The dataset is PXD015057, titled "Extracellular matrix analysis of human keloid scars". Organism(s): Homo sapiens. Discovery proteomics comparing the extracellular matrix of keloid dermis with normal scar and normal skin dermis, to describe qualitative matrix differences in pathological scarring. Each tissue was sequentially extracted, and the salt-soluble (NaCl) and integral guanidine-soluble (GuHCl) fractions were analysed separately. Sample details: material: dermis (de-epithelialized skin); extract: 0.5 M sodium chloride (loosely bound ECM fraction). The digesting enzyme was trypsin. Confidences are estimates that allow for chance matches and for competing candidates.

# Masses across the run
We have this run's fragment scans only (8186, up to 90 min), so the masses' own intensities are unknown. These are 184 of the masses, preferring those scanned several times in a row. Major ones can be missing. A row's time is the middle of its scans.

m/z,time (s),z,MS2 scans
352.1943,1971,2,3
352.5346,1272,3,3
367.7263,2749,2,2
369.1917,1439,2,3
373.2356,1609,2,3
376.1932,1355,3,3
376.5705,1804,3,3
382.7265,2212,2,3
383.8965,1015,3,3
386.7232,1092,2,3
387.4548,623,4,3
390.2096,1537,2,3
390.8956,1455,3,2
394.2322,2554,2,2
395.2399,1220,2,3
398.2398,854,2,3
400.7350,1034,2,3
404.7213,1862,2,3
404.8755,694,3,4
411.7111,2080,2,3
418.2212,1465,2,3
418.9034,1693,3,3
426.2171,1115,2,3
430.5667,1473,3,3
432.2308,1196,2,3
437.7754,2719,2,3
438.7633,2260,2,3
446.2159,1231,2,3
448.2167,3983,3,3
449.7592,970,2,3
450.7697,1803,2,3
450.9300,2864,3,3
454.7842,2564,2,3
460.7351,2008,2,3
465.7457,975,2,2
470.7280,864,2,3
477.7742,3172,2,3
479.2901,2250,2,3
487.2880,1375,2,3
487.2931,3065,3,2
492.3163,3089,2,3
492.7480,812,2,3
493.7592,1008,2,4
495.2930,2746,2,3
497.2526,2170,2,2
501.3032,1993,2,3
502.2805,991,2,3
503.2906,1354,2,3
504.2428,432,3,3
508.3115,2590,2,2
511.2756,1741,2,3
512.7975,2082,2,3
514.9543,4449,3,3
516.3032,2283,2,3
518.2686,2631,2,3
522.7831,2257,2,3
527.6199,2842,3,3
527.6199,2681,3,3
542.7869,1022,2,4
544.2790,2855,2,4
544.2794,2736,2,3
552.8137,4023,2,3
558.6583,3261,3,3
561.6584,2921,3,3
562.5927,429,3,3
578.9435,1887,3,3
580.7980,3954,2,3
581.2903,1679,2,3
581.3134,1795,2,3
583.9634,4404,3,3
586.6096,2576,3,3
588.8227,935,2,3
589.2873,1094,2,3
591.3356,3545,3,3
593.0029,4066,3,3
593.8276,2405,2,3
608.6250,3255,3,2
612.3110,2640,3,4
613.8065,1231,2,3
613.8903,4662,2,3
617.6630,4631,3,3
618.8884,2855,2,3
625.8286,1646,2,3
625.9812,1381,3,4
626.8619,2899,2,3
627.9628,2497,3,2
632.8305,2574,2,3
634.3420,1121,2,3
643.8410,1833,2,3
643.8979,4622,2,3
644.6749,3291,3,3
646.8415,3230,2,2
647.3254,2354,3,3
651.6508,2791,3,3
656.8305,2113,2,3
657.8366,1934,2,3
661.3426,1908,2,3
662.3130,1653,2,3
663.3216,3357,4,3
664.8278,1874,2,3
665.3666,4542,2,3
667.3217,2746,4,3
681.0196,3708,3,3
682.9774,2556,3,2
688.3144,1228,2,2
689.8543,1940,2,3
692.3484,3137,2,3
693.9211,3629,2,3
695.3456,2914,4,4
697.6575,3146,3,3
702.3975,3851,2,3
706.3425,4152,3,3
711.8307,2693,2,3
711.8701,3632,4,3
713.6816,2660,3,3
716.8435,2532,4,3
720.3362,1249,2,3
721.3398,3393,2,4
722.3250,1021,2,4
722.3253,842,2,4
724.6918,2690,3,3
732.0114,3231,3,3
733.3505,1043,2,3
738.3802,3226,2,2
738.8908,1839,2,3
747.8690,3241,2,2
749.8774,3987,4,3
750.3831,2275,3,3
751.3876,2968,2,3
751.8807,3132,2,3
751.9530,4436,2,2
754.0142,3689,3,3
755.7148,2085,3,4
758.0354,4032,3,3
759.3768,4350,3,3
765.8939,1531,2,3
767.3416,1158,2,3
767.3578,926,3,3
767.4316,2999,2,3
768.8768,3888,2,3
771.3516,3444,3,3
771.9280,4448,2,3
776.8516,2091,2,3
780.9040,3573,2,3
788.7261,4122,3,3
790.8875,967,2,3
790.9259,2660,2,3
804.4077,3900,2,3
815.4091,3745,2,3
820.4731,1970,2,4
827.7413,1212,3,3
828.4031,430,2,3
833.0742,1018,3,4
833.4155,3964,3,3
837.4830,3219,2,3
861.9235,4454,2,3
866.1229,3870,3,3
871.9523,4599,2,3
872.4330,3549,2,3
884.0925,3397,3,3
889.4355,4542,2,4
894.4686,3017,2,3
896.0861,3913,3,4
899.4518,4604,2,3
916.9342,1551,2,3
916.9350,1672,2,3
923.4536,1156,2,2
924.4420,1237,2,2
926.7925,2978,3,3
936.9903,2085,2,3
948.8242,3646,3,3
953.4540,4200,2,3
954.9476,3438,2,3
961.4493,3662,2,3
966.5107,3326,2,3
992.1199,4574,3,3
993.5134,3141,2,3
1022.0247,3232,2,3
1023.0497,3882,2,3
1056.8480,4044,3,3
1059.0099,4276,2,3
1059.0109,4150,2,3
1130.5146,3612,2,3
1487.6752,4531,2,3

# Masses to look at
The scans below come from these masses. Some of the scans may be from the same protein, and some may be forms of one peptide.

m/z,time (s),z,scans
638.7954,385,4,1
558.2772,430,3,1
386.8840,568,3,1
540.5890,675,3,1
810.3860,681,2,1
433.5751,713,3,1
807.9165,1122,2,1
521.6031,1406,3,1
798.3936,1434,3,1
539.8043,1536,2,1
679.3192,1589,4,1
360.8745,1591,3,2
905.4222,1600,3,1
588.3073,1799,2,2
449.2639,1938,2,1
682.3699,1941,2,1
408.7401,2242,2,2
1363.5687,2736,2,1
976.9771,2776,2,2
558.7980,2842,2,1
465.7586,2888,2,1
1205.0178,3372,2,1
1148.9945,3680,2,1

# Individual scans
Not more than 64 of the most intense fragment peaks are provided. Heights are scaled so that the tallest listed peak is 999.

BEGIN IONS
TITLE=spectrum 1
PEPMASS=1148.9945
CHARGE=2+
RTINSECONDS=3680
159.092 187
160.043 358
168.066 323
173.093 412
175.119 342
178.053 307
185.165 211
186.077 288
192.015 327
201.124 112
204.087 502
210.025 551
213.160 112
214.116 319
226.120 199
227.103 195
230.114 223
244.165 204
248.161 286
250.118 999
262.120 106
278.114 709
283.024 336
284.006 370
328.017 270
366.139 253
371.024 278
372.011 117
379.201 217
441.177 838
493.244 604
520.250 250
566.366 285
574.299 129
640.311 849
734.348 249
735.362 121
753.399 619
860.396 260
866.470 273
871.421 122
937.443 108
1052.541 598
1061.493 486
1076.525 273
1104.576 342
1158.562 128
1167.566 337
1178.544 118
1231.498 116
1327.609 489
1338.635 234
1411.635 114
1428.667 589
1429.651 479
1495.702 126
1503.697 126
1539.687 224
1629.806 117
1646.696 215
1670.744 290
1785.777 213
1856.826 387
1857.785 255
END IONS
First choice: NYYADNQTC(+57.02)DGELLFNMTK (99%)
From: Fibrillin-1 (FBN1, P35555)
Ion assignments:
- 230.114: internal QT
- 248.161: y2
- 250.118: a2
- 262.120: internal FN
- 278.114: b2
- 379.201: y3
- 441.177: b3
- 493.244: y4
- 640.311: y5
- 753.399: y6
- 866.470: y7
- 1052.541: y9
- 1167.566: y10
- 1327.609: y11
- 1411.635: y12-NH3
- 1428.667: y12
- 1539.687: y13-NH3
- 1670.744: y14
- 1785.777: y15
- 1856.826: y16

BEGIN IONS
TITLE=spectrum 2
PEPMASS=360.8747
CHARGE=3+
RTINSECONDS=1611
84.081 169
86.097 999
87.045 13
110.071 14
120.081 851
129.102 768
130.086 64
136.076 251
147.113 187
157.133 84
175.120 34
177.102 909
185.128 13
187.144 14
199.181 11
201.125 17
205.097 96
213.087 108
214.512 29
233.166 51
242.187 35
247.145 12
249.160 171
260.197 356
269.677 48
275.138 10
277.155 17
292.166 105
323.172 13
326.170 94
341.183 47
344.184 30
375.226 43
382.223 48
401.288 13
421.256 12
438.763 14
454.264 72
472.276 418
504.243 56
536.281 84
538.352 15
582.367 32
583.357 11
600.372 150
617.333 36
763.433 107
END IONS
First choice: GFIYKPDLK (99%)
From: Fibrillin-1 (FBN1, P35555)
Ion assignments:
- 84.081: imm(K-NH3)
- 86.097: imm(L/I)
- 120.081: imm(F)
- 129.102: y1-H2O
- 130.086: y1-NH3
- 136.076: imm(Y)
- 147.113: y1
- 177.102: a2
- 205.097: b2
- 213.087: internal PD
- 242.187: y2-H2O
- 249.160: internal IY-CO
- 260.197: y2
- 277.155: internal IY
- 292.166: internal YK
- 326.170: internal PDL
- 341.183: internal KPD
- 375.226: y3
- 382.223: y6^2+
- 438.763: y7^2+
- 454.264: y4-H2O
- 472.276: y4
- 504.243: internal YKPD
- 582.367: y5-H2O
- 600.372: y5
- 763.433: y6

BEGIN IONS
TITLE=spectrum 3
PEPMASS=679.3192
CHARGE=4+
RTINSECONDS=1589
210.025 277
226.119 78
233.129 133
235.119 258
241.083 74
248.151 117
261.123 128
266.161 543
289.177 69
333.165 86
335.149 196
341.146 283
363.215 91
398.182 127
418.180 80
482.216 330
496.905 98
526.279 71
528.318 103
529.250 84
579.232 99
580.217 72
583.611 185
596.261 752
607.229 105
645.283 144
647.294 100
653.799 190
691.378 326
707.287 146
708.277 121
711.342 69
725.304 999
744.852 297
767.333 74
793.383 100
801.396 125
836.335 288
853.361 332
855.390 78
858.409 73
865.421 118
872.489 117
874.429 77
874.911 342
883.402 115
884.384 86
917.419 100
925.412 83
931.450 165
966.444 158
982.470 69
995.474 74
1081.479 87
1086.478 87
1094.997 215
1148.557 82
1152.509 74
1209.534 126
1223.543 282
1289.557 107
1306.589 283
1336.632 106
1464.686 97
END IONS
First choice: YPHKPEIN(+0.98)STTHPGADLQENFC(+57.02)R with an M+2 precursor (85%) / another sequence or form (15%)
From: Prothrombin (F2, P00734)
Ion assignments:
- 226.119: internal PGA
- 233.129: a2
- 235.119: internal PH
- 261.123: b2
- 266.161: internal HK
- 335.149: y2
- 341.146: internal PGAD
- 363.215: internal PHK
- 398.182: b3
- 418.180: y6-H2O^2+
- 482.216: y3
- 526.279: b4
- 579.232: y4-NH3
- 596.261: y4
- 645.283: y11-NH3^2+
- 653.799: y11^2+
- 707.287: y5-H2O
- 708.277: y5-NH3
- 725.304: y5
- 793.383: b21^3+
- 836.335: y6-NH3
- 853.361: y6
- 966.444: y7
- 1081.479: y8
- 1152.509: y9
- 1209.534: y10
- 1289.557: y11-NH3
- 1306.589: y11

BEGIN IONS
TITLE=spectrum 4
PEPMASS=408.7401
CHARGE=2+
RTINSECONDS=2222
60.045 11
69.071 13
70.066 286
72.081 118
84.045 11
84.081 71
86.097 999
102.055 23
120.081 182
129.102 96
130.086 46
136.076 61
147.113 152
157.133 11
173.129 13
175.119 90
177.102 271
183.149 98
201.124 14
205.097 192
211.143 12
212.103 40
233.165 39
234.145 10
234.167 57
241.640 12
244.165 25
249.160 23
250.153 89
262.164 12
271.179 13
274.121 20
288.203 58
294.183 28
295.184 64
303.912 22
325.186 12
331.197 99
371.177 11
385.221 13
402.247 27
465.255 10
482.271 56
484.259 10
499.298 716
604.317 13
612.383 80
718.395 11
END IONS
First choice: GFIPNIR (99%)
From: Fibrillin-1 (FBN1, P35555) (or a close relative)
Ion assignments:
- 70.066: imm(P)
- 86.097: imm(L/I)
- 120.081: imm(F)
- 175.119: y1
- 177.102: a2
- 183.149: internal IP-CO
- 205.097: b2
- 211.143: internal IP
- 212.103: internal PN
- 241.640: y4-NH3^2+
- 250.153: y4^2+
- 271.179: y2-NH3
- 288.203: y2
- 325.186: internal IPN
- 385.221: y3-NH3
- 402.247: y3
- 482.271: y4-NH3
- 499.298: y4
- 612.383: y5

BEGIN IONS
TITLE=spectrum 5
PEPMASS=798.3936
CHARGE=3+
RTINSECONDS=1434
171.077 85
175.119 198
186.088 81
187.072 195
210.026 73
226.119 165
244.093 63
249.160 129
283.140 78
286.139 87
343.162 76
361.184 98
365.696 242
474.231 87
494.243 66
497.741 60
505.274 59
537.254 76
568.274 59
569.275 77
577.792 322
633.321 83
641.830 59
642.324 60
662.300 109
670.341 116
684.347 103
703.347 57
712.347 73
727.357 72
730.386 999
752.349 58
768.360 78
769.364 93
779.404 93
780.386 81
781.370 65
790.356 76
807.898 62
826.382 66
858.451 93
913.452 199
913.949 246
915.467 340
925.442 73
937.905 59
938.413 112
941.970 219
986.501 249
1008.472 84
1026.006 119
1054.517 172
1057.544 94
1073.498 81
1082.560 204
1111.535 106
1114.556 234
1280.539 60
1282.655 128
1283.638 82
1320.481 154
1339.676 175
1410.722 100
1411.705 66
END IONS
First choice: unassigned

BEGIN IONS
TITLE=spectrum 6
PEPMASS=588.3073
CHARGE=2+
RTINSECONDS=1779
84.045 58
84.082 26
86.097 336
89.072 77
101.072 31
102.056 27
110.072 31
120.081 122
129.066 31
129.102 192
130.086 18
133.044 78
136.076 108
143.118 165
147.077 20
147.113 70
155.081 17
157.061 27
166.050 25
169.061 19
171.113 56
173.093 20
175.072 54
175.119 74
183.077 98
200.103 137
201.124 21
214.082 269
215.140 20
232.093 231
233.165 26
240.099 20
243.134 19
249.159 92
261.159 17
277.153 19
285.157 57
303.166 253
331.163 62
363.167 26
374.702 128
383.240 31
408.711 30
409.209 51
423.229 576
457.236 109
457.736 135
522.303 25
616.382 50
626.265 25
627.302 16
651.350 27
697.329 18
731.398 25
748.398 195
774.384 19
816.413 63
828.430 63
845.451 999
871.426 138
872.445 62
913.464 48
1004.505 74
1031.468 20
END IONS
First choice: SSGVPPEVFTR (98%)
From: Cathepsin G (CTSG, P08311)
Ion assignments:
- 84.045: imm(E-H2O)
- 102.056: imm(E)
- 120.081: imm(F)
- 147.077: a2
- 157.061: b2-H2O
- 175.072: b2
- 175.119: y1
- 214.082: b3-H2O
- 232.093: b3
- 303.166: a4
- 331.163: b4
- 374.702: y6^2+
- 522.303: y4
- 651.350: y5
- 748.398: y6
- 828.430: y7-NH3
- 845.451: y7

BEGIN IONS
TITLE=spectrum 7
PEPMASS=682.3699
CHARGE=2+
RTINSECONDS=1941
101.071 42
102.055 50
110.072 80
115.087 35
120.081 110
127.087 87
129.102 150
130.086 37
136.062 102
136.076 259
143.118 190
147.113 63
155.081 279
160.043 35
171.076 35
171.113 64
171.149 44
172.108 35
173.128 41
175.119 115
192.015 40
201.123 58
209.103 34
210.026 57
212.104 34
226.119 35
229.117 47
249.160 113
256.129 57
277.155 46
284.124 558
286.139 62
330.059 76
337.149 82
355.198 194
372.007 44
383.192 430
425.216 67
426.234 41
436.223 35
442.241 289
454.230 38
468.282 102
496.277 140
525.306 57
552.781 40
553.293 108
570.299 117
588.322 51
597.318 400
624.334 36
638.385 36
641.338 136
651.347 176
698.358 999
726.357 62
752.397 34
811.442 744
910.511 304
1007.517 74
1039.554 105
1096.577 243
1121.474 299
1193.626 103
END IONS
First choice: GLPGEVLGAQP(+15.99)GPR (70%) / another sequence or form (30%)
From: Collagen alpha-2(IV) chain (COL4A2, P08572), if the peptide is right
Ion assignments:
- 101.071: imm(Q)
- 102.055: imm(E)
- 127.087: internal PG-CO
- 143.118: a2
- 155.081: internal PG
- 171.076: internal P(+15.99)G
- 171.113: b2
- 175.119: y1
- 201.123: internal EV-CO
- 229.117: internal EV
- 284.124: internal PGE
- 286.139: internal GEV
- 383.192: internal PGEV
- 425.216: y4-NH3
- 426.234: a5
- 436.223: b5-H2O
- 442.241: y4
- 454.230: b5
- 496.277: internal PGEVL
- 525.306: a6
- 553.293: b6
- 570.299: y5
- 597.318: y12^2+
- 641.338: y6
- 698.358: y7
- 811.442: y8
- 910.511: y9
- 1039.554: y10
- 1096.577: y11
- 1193.626: y12

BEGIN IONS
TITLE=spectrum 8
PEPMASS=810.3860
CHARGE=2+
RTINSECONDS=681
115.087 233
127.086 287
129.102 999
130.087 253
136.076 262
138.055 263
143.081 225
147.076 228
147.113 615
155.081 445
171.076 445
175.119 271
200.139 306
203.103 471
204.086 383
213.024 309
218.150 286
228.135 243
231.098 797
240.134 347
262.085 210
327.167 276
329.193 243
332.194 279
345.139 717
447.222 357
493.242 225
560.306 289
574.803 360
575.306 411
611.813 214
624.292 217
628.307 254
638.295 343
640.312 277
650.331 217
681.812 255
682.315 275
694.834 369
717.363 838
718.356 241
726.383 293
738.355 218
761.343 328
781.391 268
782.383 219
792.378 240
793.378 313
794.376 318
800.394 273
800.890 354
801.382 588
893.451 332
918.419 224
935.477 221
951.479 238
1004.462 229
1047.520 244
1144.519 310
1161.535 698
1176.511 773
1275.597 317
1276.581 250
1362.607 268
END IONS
First choice: GSLSVGDKDHMC(+57.02)SVK (90%)
From: Prostacyclin synthase (PTGIS, Q16647)
Ion assignments:
- 129.102: y1-H2O
- 130.087: y1-NH3
- 147.113: y1
- 240.134: b3-H2O
- 327.167: b4-H2O
- 493.242: y4
- 624.292: y5
- 638.295: y11^2+
- 681.812: y12^2+
- 682.315: y12^2+ isotope
- 726.383: b8-H2O
- 738.355: y13^2+
- 761.343: y6
- 801.382: precursor-H2O^2+
- 1004.462: y8
- 1176.511: y10
- 1275.597: y11
- 1362.607: y12

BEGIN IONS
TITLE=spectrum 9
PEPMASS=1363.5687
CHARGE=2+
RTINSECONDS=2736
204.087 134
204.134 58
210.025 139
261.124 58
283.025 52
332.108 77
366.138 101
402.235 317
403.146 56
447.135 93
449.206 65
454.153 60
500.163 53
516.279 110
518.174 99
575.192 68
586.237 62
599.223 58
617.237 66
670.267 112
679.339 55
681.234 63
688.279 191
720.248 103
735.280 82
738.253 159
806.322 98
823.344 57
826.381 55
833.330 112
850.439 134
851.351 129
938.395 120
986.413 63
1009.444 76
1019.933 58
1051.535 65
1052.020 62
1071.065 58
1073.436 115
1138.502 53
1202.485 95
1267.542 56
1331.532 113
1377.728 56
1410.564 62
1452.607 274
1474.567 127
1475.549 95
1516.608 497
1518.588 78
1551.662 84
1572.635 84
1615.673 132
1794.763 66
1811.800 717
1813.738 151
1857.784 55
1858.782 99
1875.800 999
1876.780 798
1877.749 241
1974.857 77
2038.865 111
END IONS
First choice: GIDSEDAYPYVGQEESC(+57.02)M(+15.99)YNPTGK (99%)
From: Cathepsin K (CTSK, P43235)
Ion assignments:
- 204.134: y2
- 261.124: internal YP
- 332.108: internal DSE
- 402.235: y4
- 403.146: internal SEDA
- 447.135: internal DSED
- 516.279: y5
- 599.223: b6-H2O
- 617.237: b6
- 670.267: b7-H2O
- 679.339: y6
- 688.279: b7
- 823.344: a8
- 826.381: y7
- 833.330: b8-H2O
- 851.351: b8
- 938.395: y16^2+
- 986.413: y8
- 1009.444: y9-CH4SO
- 1019.933: y17^2+
- 1073.436: y9
- 1202.485: y10
- 1267.542: b12
- 1331.532: y11
- 1452.607: y13-CH4SO
- 1516.608: y13
- 1615.673: y14
- 1811.800: y16-CH4SO
- 1857.784: y16-H2O
- 1858.782: y16-NH3
- 1875.800: y16
- 1974.857: y17-CH4SO
- 2038.865: y17

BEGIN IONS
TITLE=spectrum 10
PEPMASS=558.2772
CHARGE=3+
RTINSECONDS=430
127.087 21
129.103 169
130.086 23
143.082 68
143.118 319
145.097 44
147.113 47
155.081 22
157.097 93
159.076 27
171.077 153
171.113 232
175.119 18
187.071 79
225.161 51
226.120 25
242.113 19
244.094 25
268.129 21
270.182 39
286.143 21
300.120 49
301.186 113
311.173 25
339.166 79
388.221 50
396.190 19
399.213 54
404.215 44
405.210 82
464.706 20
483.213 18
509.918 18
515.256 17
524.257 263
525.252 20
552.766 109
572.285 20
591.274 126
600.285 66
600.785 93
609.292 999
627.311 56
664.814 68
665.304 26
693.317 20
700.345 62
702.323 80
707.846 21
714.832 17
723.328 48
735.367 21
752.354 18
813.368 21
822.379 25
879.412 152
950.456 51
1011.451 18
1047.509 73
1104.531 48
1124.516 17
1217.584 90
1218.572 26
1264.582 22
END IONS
First choice: no reliable match

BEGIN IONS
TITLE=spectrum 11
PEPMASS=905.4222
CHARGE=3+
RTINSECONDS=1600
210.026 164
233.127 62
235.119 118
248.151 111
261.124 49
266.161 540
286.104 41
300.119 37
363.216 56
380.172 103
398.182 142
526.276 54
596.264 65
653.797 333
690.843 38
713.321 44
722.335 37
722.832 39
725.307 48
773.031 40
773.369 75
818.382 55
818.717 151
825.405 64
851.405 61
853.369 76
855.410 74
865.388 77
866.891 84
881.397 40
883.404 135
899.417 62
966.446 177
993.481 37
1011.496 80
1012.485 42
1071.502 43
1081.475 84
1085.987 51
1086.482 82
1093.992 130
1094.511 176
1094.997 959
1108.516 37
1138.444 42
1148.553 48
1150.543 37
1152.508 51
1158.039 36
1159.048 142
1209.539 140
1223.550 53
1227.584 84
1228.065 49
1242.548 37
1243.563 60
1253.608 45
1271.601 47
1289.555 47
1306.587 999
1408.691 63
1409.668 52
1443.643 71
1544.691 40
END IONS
First choice: YPHKPEIN(+0.98)STTHPGADLQENFC(+57.02)R with an M+2 precursor (90%)
From: Prothrombin (F2, P00734)
Ion assignments:
- 233.127: a2
- 235.119: internal PH
- 261.124: b2
- 266.161: internal HK
- 363.216: internal PHK
- 380.172: b3-H2O
- 398.182: b3
- 526.276: b4
- 596.264: y4
- 653.797: y11^2+
- 713.321: y12-H2O^2+
- 722.335: y12^2+
- 722.832: y12^2+ isotope
- 725.307: y5
- 853.369: y6
- 865.388: b16-NH3^2+
- 866.891: y15^2+
- 966.446: y7
- 1081.475: y8
- 1093.992: y19^2+
- 1150.543: b10-H2O
- 1152.508: y9
- 1158.039: y20^2+
- 1209.539: y10
- 1289.555: y11-NH3
- 1306.587: y11
- 1443.643: y12
- 1544.691: y13

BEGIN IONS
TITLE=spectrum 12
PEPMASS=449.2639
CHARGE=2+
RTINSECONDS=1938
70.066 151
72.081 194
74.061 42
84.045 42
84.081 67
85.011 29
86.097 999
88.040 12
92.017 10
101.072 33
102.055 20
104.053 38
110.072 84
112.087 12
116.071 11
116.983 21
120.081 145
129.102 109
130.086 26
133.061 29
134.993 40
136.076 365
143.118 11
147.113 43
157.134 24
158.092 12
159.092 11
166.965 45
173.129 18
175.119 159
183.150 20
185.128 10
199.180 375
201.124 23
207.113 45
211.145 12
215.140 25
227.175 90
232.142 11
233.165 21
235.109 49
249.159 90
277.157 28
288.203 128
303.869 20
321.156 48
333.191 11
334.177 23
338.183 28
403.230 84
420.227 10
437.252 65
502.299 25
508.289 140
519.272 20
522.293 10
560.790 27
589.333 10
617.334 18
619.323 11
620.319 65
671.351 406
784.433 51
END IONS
First choice: LLYAVYR (99%)
From: Prolyl endopeptidase FAP (FAP, Q12884)
Ion assignments:
- 72.081: imm(V)
- 86.097: imm(L/I)
- 112.087: imm(R-NH3)
- 136.076: imm(Y)
- 158.092: y1-NH3
- 175.119: y1
- 199.180: a2
- 207.113: internal YA-CO
- 227.175: b2
- 235.109: internal YA
- 249.159: internal LY-CO
- 277.157: internal LY
- 321.156: y2-NH3
- 334.177: internal YAV
- 338.183: y2
- 420.227: y3-NH3
- 437.252: y3
- 508.289: y4
- 671.351: y5
- 784.433: y6

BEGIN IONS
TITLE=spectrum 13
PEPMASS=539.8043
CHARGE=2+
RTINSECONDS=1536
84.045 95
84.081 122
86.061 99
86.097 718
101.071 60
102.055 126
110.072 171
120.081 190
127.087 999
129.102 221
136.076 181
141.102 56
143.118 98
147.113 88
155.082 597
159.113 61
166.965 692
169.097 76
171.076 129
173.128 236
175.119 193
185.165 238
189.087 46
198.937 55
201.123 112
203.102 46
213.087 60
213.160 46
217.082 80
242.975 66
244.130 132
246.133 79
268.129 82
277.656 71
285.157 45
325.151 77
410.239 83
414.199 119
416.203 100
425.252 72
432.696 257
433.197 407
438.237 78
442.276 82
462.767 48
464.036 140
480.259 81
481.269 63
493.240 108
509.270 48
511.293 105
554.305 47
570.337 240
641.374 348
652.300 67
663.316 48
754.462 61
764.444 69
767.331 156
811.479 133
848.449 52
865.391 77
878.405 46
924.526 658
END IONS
First choice: no peptide assigned

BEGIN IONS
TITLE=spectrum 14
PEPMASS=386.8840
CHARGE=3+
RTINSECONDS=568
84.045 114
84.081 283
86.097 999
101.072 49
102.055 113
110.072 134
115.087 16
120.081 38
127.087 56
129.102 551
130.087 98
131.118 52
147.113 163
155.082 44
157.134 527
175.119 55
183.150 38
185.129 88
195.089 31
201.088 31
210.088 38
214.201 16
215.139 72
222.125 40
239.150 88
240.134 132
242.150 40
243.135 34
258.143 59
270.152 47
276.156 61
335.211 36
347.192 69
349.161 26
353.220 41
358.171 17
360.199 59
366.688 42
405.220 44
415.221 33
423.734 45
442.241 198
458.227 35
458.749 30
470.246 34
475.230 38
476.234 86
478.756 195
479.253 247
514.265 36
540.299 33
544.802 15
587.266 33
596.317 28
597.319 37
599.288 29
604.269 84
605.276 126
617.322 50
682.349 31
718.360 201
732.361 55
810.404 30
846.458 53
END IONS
First choice: AQLKEIEAEK (85%) / AQLKIEEAEK (10%)
These differ by one swap of neighbours.
From: Golgin subfamily B member 1 (GOLGB1, Q14789)
Ion assignments for the leading candidate:
- 84.045: imm(E-H2O)
- 84.081: imm(K-NH3)
- 86.097: imm(L/I)
- 101.072: imm(Q)
- 102.055: imm(E)
- 129.102: y1-H2O
- 130.087: y1-NH3
- 147.113: y1
- 258.143: y2-H2O
- 276.156: y2
- 347.192: y3
- 415.221: y7-NH3^2+
- 423.734: y7^2+
- 458.227: y4-H2O
- 476.234: y4
- 718.360: y6
- 846.458: y7

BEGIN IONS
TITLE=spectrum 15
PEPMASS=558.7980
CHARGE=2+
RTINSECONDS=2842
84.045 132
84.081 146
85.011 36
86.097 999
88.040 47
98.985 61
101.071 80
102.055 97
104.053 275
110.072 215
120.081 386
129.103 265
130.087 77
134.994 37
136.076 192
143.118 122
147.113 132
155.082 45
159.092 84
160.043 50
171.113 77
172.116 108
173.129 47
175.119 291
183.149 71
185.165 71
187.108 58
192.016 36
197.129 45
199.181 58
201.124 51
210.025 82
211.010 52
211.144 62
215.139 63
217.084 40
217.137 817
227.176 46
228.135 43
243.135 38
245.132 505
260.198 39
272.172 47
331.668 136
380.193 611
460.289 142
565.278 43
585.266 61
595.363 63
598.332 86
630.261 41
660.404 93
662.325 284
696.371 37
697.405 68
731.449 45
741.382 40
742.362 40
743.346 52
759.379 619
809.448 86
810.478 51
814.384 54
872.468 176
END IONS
First choice: MILPPQFDR (99%)
From: Prolyl endopeptidase FAP (FAP, Q12884)
Ion assignments:
- 84.045: imm(Q-NH3)
- 86.097: imm(L/I)
- 88.040: imm(D)
- 101.071: imm(Q)
- 104.053: imm(M)
- 120.081: imm(F)
- 175.119: y1
- 183.149: internal LP-CO
- 199.181: internal IL-CO
- 211.144: internal LP
- 217.137: a2
- 227.176: internal IL
- 245.132: b2
- 331.668: y5^2+
- 380.193: y6^2+
- 565.278: y4
- 585.266: internal PPQFD
- 662.325: y5
- 759.379: y6
- 809.448: b7-H2O
- 872.468: y7

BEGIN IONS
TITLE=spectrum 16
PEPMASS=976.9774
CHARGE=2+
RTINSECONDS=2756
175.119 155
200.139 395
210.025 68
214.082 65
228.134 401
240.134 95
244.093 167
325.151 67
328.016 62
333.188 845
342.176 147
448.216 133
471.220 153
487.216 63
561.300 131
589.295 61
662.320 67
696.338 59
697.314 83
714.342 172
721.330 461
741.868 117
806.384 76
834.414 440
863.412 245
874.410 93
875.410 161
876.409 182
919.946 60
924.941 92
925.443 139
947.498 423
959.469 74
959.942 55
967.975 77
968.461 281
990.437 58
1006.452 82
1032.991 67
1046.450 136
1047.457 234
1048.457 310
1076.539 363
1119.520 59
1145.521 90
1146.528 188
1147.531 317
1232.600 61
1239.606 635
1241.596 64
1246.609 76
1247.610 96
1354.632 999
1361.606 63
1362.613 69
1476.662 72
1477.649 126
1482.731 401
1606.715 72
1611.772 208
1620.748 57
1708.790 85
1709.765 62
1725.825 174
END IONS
First choice: NLNEKDYELLC(+57.02)LDGTR (99%)
From: Serotransferrin (TF, P02787)
Ion assignments:
- 175.119: y1
- 200.139: a2
- 228.134: b2
- 244.093: internal NE
- 325.151: b3-NH3
- 333.188: y3
- 342.176: b3
- 448.216: y4
- 471.220: b4
- 487.216: internal NEKD
- 561.300: y5
- 696.338: b6-H2O
- 697.314: b6-NH3
- 714.342: b6
- 721.330: y6
- 741.868: y12^2+
- 806.384: y13^2+
- 834.414: y7
- 863.412: y14^2+
- 919.946: y15^2+
- 947.498: y8
- 967.975: precursor-H2O^2+
- 968.461: precursor-NH3^2+
- 1006.452: b8
- 1076.539: y9
- 1119.520: b9
- 1239.606: y10
- 1354.632: y11
- 1482.731: y12
- 1611.772: y13
- 1620.748: b13
- 1708.790: y14-NH3
- 1725.825: y14

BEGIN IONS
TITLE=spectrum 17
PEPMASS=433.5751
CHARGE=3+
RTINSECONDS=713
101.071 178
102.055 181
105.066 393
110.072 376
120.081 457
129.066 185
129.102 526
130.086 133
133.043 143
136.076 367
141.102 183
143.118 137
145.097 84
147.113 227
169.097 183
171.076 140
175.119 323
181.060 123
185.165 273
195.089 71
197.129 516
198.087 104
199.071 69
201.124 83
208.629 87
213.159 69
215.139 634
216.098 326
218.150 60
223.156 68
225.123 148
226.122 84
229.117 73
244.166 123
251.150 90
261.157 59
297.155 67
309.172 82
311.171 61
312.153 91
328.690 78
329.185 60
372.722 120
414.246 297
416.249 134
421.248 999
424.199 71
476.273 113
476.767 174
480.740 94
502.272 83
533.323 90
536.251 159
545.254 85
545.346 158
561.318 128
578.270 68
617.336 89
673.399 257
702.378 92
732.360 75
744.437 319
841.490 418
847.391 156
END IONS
First choice: KNSQPGVKVADR (80%) / another sequence or form (20%)
From: RNA-binding protein 34 (RBM34, P42696), if the peptide is right
Ion assignments:
- 101.071: imm(Q)
- 175.119: y1
- 226.122: b2-NH3
- 372.722: y7^2+
- 421.248: y8^2+
- 476.273: y9-H2O^2+
- 476.767: y9-NH3^2+
- 744.437: y7
- 841.490: y8

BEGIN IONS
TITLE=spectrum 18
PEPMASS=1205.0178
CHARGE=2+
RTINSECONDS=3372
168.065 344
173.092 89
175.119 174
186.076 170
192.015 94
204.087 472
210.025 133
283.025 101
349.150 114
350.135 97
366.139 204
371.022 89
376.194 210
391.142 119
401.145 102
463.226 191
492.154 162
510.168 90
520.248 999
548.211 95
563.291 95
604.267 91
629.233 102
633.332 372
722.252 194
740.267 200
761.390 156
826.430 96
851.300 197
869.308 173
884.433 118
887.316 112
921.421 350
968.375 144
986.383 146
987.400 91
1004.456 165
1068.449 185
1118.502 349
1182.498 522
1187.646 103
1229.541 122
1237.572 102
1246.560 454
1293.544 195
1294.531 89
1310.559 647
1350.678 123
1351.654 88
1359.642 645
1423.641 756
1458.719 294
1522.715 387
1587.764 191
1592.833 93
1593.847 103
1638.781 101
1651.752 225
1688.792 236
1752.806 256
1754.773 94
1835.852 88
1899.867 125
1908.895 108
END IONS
First choice: EGYC(+57.02)FTEVLQNM(+15.99)C(+57.02)QIGSSNR (99%)
From: Fibrillin-1 (FBN1, P35555)
Ion assignments:
- 175.119: y1
- 350.135: b3
- 376.194: y3
- 463.226: y4
- 492.154: b4-H2O
- 510.168: b4
- 520.248: y5
- 633.332: y6
- 740.267: b6-H2O
- 761.390: y7
- 869.308: b7-H2O
- 887.316: b7
- 921.421: y8
- 968.375: b8-H2O
- 986.383: b8
- 1004.456: y9-CH4SO
- 1068.449: y9
- 1118.502: y10-CH4SO
- 1182.498: y10
- 1246.560: y11-CH4SO
- 1310.559: y11
- 1359.642: y12-CH4SO
- 1423.641: y12
- 1458.719: y13-CH4SO
- 1522.715: y13
- 1587.764: y14-CH4SO
- 1651.752: y14
- 1688.792: y15-CH4SO
- 1752.806: y15
- 1899.867: y16

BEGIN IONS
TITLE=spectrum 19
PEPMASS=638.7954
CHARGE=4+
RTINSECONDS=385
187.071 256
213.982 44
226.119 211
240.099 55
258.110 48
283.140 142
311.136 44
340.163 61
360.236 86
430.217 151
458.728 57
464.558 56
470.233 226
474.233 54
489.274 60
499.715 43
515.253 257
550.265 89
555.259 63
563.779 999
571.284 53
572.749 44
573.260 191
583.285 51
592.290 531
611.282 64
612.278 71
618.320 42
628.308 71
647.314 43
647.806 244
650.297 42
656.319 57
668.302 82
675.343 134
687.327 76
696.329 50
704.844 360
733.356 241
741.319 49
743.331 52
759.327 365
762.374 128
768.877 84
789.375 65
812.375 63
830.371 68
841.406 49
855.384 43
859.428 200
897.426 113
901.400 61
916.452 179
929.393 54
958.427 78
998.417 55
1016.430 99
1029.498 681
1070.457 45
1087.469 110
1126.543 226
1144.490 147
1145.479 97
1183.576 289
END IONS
First choice: GESGNKGEP(+15.99)GSAGPQGPP(+15.99)GPSGEEGKR (75%) / another sequence or form (25%)
From: Collagen alpha-2(I) chain (COL1A2, P08123), if the peptide is right
Ion assignments:
- 187.071: b2
- 226.119: internal PQ
- 240.099: internal P(+15.99)GS-H2O
- 258.110: internal P(+15.99)GS
- 283.140: internal GPQ
- 340.163: internal GPQG
- 360.236: y3
- 430.217: y8^2+
- 458.728: y9^2+
- 470.233: y14^3+
- 489.274: y4
- 499.715: b11-H2O^2+
- 515.253: y10^2+
- 550.265: internal PQGPP(+15.99)G
- 563.779: y11^2+
- 572.749: b13^2+
- 573.260: b6
- 583.285: y12-H2O^2+
- 592.290: y12^2+
- 612.278: b7-H2O
- 618.320: y5
- 647.314: y13-H2O^2+
- 647.806: y13-NH3^2+
- 656.319: y13^2+
- 675.343: y6
- 696.329: y14-NH3^2+
- 704.844: y14^2+
- 733.356: y15^2+
- 741.319: b8-H2O
- 759.327: b8
- 762.374: y7
- 768.877: y16^2+
- 789.375: y25^3+
- 859.428: y8
- 897.426: y19^2+
- 901.400: a10
- 916.452: y9
- 929.393: b10
- 998.417: b11-H2O
- 1016.430: b11
- 1029.498: y10
- 1087.469: b12
- 1126.543: y11
- 1144.490: b13
- 1183.576: y12

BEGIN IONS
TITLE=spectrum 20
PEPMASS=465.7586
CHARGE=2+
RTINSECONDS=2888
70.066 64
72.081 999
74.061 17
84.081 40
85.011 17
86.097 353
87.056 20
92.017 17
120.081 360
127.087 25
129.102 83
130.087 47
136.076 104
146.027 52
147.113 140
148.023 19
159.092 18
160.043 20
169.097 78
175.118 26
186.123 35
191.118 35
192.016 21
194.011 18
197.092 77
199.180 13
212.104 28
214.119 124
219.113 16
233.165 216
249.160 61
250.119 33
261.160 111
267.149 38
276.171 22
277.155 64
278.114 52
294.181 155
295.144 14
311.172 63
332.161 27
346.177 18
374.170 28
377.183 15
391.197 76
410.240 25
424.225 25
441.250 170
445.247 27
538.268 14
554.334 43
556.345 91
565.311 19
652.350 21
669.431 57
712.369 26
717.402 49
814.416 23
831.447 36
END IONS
First choice: VNINVPM(+15.99)K (99%)
From: Cullin-1 (CUL1, Q13616)
Ion assignments:
- 70.066: imm(P)
- 72.081: imm(V)
- 84.081: imm(K-NH3)
- 86.097: imm(L/I)
- 87.056: imm(N)
- 129.102: y1-H2O
- 130.087: y1-NH3
- 147.113: y1
- 186.123: a2
- 197.092: b2-NH3
- 214.119: b2
- 311.172: internal NVP
- 374.170: y3-NH3
- 391.197: y3
- 424.225: b4-NH3
- 441.250: b4
- 717.402: y6
- 814.416: y7-NH3
- 831.447: y7

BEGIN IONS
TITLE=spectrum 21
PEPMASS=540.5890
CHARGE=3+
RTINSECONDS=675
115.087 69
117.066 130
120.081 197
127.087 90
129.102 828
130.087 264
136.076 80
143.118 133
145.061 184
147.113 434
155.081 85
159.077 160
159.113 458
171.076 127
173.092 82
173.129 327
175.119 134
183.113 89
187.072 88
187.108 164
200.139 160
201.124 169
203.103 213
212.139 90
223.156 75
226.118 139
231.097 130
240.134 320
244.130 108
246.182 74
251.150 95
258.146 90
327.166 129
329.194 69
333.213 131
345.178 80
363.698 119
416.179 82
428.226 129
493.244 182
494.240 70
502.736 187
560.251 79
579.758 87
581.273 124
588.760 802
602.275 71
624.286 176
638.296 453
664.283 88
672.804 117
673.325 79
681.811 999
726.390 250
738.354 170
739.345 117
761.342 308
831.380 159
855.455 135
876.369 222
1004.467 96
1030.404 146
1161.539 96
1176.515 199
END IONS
The same neutral mass as scan 8, at another charge and at about the same time. Shared peaks include scan 8's y4, y5, y6, y8, y10, y11^2+, y12^2+ and y13^2+.
First choice: GSLSVGDKDHMC(+57.02)SVK (99%)
From: Prostacyclin synthase (PTGIS, Q16647)
Ion assignments:
- 117.066: a2
- 129.102: y1-H2O
- 130.087: y1-NH3
- 145.061: b2
- 147.113: y1
- 159.113: internal SV-CO
- 173.129: internal SL-CO
- 183.113: internal SL-H2O
- 187.108: internal SV
- 201.124: internal SL
- 240.134: b3-H2O
- 244.130: internal DK
- 246.182: y2
- 258.146: b3
- 327.166: b4-H2O
- 333.213: y3
- 345.178: b4
- 416.179: internal GDKD
- 493.244: y4
- 502.736: y8^2+
- 560.251: y9^2+
- 579.758: y10-H2O^2+
- 588.760: y10^2+
- 624.286: y5
- 638.296: y11^2+
- 672.804: y12-H2O^2+
- 681.811: y12^2+
- 738.354: y13^2+
- 761.342: y6
- 876.369: y7
- 1004.467: y8
- 1176.515: y10

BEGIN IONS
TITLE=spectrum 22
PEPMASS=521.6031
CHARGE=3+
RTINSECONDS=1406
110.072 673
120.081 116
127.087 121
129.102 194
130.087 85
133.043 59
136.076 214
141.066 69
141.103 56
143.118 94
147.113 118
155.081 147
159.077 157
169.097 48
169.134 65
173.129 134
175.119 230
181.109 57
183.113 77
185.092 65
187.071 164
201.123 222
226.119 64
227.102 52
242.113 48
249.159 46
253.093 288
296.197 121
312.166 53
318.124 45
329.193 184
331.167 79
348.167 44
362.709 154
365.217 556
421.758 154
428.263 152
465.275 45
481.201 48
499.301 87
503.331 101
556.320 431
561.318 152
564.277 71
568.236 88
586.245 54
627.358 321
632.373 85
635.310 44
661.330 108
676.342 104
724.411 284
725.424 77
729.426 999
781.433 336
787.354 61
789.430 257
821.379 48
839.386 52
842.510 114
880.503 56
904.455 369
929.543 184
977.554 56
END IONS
First choice: GETGPSGPVGPAGAVGPR (99%)
From: Collagen alpha-2(I) chain (COL1A2, P08123)
Ion assignments:
- 159.077: a2
- 175.119: y1
- 187.071: b2
- 226.119: internal GPA
- 242.113: internal GPS
- 312.166: y3-NH3
- 329.193: y3
- 362.709: y8^2+
- 428.263: y4
- 499.301: y5
- 556.320: y6
- 568.236: b7-H2O
- 586.245: b7
- 627.358: y7
- 724.411: y8
- 781.433: y9
- 821.379: b10-H2O
- 839.386: b10
- 880.503: y10
- 977.554: y11
Probably co-isolated: HDLDLIC(+57.02)R [z=2] - b2 253.093, b4 481.201, y4 561.318, y5 676.342, y6 789.430, y7 904.455

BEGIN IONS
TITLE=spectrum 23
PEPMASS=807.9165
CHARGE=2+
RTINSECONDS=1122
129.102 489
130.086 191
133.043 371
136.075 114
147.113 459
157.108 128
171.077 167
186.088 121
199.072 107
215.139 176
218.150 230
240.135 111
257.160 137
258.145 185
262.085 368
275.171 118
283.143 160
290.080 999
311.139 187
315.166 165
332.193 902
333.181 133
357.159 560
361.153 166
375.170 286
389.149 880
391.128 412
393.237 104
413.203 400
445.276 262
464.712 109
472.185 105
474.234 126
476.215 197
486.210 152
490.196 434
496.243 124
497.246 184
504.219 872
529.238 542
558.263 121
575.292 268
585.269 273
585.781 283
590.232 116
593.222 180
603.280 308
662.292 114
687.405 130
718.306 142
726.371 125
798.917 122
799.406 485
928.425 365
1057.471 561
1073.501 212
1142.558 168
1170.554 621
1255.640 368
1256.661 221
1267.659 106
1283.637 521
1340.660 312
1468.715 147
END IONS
First choice: RHVFGESDELIGQK (99%)
From: Triosephosphate isomerase (TPI1, P60174)
Ion assignments:
- 129.102: y1-H2O
- 130.086: y1-NH3
- 147.113: y1
- 257.160: y2-H2O
- 258.145: y2-NH3
- 275.171: y2
- 315.166: y3-NH3
- 332.193: y3
- 393.237: b3
- 445.276: y4
- 464.712: b8^2+
- 529.238: b9^2+
- 585.781: b10^2+
- 687.405: y6
- 726.371: b6
- 798.917: precursor-H2O^2+
- 799.406: precursor-NH3^2+
- 928.425: b8
- 1057.471: b9
- 1142.558: a10
- 1170.554: b10
- 1255.640: a11
- 1283.637: b11
- 1340.660: b12
- 1468.715: b13

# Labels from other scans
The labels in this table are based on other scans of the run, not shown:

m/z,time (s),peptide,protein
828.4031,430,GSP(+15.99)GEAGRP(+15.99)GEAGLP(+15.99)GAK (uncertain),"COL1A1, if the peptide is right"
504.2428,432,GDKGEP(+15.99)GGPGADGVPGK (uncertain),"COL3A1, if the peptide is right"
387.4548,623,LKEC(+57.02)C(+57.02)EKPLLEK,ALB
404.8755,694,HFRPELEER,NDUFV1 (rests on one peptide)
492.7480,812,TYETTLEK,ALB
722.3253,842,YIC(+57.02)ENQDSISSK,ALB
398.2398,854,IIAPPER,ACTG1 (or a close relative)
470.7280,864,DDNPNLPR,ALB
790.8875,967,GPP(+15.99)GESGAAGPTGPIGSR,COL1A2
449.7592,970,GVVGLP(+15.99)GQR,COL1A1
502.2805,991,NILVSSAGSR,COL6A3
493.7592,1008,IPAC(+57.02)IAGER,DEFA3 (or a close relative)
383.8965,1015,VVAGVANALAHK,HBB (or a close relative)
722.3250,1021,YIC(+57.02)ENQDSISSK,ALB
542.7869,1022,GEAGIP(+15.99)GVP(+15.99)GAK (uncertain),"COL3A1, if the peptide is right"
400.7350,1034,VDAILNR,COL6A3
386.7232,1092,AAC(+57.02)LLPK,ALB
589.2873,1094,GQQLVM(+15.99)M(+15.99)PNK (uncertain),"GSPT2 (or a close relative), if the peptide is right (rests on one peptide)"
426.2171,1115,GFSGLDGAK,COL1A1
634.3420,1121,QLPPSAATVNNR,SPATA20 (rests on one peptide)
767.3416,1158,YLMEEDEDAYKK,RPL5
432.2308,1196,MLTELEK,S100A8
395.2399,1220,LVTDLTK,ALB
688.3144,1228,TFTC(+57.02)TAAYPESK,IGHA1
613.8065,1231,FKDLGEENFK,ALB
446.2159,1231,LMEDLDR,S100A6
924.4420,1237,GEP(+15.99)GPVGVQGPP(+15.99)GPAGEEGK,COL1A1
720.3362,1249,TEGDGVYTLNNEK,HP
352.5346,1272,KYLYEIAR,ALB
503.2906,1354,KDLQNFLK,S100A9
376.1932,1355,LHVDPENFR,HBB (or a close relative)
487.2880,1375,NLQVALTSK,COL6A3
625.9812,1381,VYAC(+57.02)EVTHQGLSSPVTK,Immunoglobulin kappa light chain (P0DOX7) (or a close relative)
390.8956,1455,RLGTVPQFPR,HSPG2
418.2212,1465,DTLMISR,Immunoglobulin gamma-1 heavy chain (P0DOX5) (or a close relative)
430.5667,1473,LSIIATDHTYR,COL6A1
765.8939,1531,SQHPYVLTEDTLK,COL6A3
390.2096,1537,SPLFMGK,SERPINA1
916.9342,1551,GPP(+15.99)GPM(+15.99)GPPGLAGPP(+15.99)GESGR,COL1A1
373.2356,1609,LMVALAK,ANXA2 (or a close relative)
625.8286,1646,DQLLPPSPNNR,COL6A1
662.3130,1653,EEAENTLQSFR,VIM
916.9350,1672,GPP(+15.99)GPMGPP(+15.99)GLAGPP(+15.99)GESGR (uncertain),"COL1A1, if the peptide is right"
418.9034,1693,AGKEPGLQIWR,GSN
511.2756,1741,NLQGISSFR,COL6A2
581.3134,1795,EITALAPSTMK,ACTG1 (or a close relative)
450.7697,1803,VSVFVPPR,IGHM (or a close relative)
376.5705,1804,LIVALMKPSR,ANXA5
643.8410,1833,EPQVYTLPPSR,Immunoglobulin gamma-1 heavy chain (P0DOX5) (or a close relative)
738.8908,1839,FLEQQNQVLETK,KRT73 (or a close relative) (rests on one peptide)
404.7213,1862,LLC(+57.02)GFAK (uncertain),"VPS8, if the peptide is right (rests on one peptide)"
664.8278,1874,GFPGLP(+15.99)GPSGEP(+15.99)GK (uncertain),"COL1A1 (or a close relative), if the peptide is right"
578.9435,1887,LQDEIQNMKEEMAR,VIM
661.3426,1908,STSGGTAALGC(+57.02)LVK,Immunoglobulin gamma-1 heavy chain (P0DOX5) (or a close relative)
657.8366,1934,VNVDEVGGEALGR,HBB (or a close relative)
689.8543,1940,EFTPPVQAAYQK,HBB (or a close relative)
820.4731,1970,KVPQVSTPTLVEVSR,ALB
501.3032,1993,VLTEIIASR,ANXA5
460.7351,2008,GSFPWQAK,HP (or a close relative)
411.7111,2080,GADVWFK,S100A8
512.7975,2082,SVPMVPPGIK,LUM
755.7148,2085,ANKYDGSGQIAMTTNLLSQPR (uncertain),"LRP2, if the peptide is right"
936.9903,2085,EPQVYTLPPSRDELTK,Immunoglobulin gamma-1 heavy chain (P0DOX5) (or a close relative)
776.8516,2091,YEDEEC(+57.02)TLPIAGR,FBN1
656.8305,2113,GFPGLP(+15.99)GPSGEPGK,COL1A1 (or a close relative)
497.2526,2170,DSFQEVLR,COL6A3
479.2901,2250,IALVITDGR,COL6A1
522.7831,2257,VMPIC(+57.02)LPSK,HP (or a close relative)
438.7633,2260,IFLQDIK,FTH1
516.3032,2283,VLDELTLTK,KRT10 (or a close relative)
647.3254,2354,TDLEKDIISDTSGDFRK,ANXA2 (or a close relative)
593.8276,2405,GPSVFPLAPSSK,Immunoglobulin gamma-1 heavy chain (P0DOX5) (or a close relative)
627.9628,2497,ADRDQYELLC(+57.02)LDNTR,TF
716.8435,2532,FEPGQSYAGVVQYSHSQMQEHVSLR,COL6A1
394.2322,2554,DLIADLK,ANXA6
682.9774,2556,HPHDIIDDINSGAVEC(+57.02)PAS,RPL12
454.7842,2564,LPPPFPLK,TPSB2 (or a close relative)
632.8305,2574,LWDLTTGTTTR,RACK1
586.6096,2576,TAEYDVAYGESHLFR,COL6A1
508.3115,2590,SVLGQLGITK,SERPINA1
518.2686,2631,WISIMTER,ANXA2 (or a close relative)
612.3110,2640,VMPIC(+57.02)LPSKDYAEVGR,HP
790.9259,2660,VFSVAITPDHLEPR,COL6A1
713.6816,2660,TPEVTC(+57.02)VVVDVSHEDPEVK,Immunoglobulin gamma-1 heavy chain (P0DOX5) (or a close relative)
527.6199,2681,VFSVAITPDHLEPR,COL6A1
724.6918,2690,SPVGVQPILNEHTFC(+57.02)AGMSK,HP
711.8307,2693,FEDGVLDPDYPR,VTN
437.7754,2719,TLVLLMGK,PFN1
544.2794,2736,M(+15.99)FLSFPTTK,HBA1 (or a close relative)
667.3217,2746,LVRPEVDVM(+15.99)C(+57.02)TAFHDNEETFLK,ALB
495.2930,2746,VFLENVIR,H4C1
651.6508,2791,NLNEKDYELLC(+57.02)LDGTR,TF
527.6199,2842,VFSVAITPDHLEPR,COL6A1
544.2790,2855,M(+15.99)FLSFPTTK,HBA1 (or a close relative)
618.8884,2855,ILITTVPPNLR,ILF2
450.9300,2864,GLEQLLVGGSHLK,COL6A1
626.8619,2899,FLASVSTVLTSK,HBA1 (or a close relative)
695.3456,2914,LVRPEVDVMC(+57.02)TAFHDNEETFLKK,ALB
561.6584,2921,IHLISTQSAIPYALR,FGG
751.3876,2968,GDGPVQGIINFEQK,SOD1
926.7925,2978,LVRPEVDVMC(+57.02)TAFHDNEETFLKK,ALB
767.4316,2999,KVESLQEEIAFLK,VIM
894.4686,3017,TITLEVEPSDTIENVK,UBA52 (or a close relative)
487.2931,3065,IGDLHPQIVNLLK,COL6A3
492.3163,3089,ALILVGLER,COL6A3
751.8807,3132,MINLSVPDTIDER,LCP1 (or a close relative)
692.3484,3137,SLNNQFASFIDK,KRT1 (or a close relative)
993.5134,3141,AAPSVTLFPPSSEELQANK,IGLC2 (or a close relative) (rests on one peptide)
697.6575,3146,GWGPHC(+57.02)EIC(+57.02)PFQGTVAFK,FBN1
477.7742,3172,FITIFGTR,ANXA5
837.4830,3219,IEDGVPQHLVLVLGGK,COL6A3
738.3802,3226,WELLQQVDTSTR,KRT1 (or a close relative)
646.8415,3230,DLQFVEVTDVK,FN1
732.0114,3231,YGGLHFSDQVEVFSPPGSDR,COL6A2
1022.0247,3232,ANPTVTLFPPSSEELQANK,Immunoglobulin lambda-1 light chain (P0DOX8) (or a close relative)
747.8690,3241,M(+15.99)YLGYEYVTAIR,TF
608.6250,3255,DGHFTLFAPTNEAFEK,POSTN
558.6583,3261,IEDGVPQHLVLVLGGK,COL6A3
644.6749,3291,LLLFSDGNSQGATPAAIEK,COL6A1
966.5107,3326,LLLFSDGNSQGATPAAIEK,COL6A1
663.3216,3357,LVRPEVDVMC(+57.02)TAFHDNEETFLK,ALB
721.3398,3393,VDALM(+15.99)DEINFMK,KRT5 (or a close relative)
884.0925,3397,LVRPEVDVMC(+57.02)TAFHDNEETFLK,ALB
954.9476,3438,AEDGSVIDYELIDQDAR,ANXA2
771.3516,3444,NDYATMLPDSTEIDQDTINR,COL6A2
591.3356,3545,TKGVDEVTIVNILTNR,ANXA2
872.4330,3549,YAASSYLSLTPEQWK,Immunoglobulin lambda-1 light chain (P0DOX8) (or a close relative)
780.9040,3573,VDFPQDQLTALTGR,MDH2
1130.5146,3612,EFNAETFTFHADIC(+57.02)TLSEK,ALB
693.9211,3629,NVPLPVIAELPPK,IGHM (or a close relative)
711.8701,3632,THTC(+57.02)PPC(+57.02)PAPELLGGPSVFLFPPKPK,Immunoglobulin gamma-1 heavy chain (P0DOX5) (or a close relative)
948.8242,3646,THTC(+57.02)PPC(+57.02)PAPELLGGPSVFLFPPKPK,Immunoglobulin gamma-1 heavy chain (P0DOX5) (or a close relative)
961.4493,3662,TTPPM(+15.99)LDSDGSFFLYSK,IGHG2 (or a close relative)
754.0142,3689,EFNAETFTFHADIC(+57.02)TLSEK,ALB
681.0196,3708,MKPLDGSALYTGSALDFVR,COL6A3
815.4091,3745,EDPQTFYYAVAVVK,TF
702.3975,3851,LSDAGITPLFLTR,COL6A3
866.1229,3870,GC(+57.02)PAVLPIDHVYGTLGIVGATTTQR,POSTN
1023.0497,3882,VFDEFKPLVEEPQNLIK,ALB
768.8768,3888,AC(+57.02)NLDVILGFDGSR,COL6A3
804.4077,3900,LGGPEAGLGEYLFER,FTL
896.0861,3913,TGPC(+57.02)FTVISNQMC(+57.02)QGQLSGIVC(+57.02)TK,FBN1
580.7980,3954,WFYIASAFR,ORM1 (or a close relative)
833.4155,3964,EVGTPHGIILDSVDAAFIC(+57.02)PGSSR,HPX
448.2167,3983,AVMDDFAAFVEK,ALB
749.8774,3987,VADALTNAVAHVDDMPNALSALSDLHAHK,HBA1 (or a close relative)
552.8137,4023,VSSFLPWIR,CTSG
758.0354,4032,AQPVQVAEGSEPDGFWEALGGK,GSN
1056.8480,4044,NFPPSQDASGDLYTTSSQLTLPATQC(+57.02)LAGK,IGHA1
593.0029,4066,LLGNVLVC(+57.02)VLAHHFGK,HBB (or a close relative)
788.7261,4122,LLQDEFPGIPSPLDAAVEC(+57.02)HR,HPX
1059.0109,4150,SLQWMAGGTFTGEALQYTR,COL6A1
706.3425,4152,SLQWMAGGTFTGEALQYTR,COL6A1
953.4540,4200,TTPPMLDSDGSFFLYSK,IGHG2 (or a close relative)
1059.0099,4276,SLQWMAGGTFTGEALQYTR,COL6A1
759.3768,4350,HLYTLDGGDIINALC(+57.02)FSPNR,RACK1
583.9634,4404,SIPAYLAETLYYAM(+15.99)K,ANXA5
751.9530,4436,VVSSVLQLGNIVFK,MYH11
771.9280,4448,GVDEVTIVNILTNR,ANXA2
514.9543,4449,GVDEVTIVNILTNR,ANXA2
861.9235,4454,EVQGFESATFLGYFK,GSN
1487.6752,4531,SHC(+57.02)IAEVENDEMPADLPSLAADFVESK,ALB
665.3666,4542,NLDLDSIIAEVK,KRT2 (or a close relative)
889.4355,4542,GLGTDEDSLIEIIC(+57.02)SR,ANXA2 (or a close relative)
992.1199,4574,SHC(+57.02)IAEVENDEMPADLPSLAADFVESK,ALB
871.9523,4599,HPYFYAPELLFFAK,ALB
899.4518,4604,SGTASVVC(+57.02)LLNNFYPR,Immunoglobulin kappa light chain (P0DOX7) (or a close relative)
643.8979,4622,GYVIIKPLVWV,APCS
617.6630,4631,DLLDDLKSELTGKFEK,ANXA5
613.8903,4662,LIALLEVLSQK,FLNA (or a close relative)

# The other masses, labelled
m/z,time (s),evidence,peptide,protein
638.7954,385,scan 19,GESGNKGEP(+15.99)GSAGPQGPP(+15.99)GPSGEEGKR (uncertain),"COL1A2, if the peptide is right"
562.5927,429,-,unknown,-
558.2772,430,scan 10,unknown,-
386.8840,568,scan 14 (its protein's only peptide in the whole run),AQLKEIEAEK,GOLGB1 (rests on one peptide)
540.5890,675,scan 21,GSLSVGDKDHMC(+57.02)SVK,PTGIS
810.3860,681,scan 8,GSLSVGDKDHMC(+57.02)SVK,PTGIS
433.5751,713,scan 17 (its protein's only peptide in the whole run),KNSQPGVKVADR (uncertain),"RBM34, if the peptide is right (rests on one peptide)"
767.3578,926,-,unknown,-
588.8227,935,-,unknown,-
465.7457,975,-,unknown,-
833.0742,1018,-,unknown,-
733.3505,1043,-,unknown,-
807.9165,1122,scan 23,RHVFGESDELIGQK,TPI1
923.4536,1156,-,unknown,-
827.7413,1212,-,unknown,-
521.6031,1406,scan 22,GETGPSGPVGPAGAVGPR,COL1A2
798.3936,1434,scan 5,unknown,-
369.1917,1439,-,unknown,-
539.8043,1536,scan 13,unknown,-
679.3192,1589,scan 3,YPHKPEIN(+0.98)STTHPGADLQENFC(+57.02)R with an M+2 precursor,F2
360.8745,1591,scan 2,GFIYKPDLK,FBN1
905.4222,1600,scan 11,YPHKPEIN(+0.98)STTHPGADLQENFC(+57.02)R with an M+2 precursor,F2
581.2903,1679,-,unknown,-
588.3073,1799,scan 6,SSGVPPEVFTR,CTSG
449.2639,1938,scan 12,LLYAVYR,FAP
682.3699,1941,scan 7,GLPGEVLGAQP(+15.99)GPR (uncertain),"COL4A2, if the peptide is right"
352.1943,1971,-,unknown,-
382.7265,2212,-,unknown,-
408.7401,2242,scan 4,GFIPNIR,FBN1 (or a close relative)
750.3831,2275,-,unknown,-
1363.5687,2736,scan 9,GIDSEDAYPYVGQEESC(+57.02)M(+15.99)YNPTGK,CTSK
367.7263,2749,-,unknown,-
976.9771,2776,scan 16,NLNEKDYELLC(+57.02)LDGTR,TF
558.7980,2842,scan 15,MILPPQFDR,FAP
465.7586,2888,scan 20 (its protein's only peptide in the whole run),VNINVPM(+15.99)K,CUL1 (rests on one peptide)
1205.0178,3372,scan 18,EGYC(+57.02)FTEVLQNM(+15.99)C(+57.02)QIGSSNR,FBN1
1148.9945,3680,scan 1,NYYADNQTC(+57.02)DGELLFNMTK,FBN1

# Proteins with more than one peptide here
- Scans 1, 2, 4 and 18: 4 peptides of Fibrillin-1 (FBN1, P35555). These scans cover residues 234-240, 795-803, 1698-1716 and 2336-2355 of its 2871 residues. 1 of the peptides could also come from a close relative.
- Scans 12 and 15: 2 peptides of Prolyl endopeptidase FAP (FAP, Q12884). These scans cover residues 522-530 and 584-590 of its 760 residues.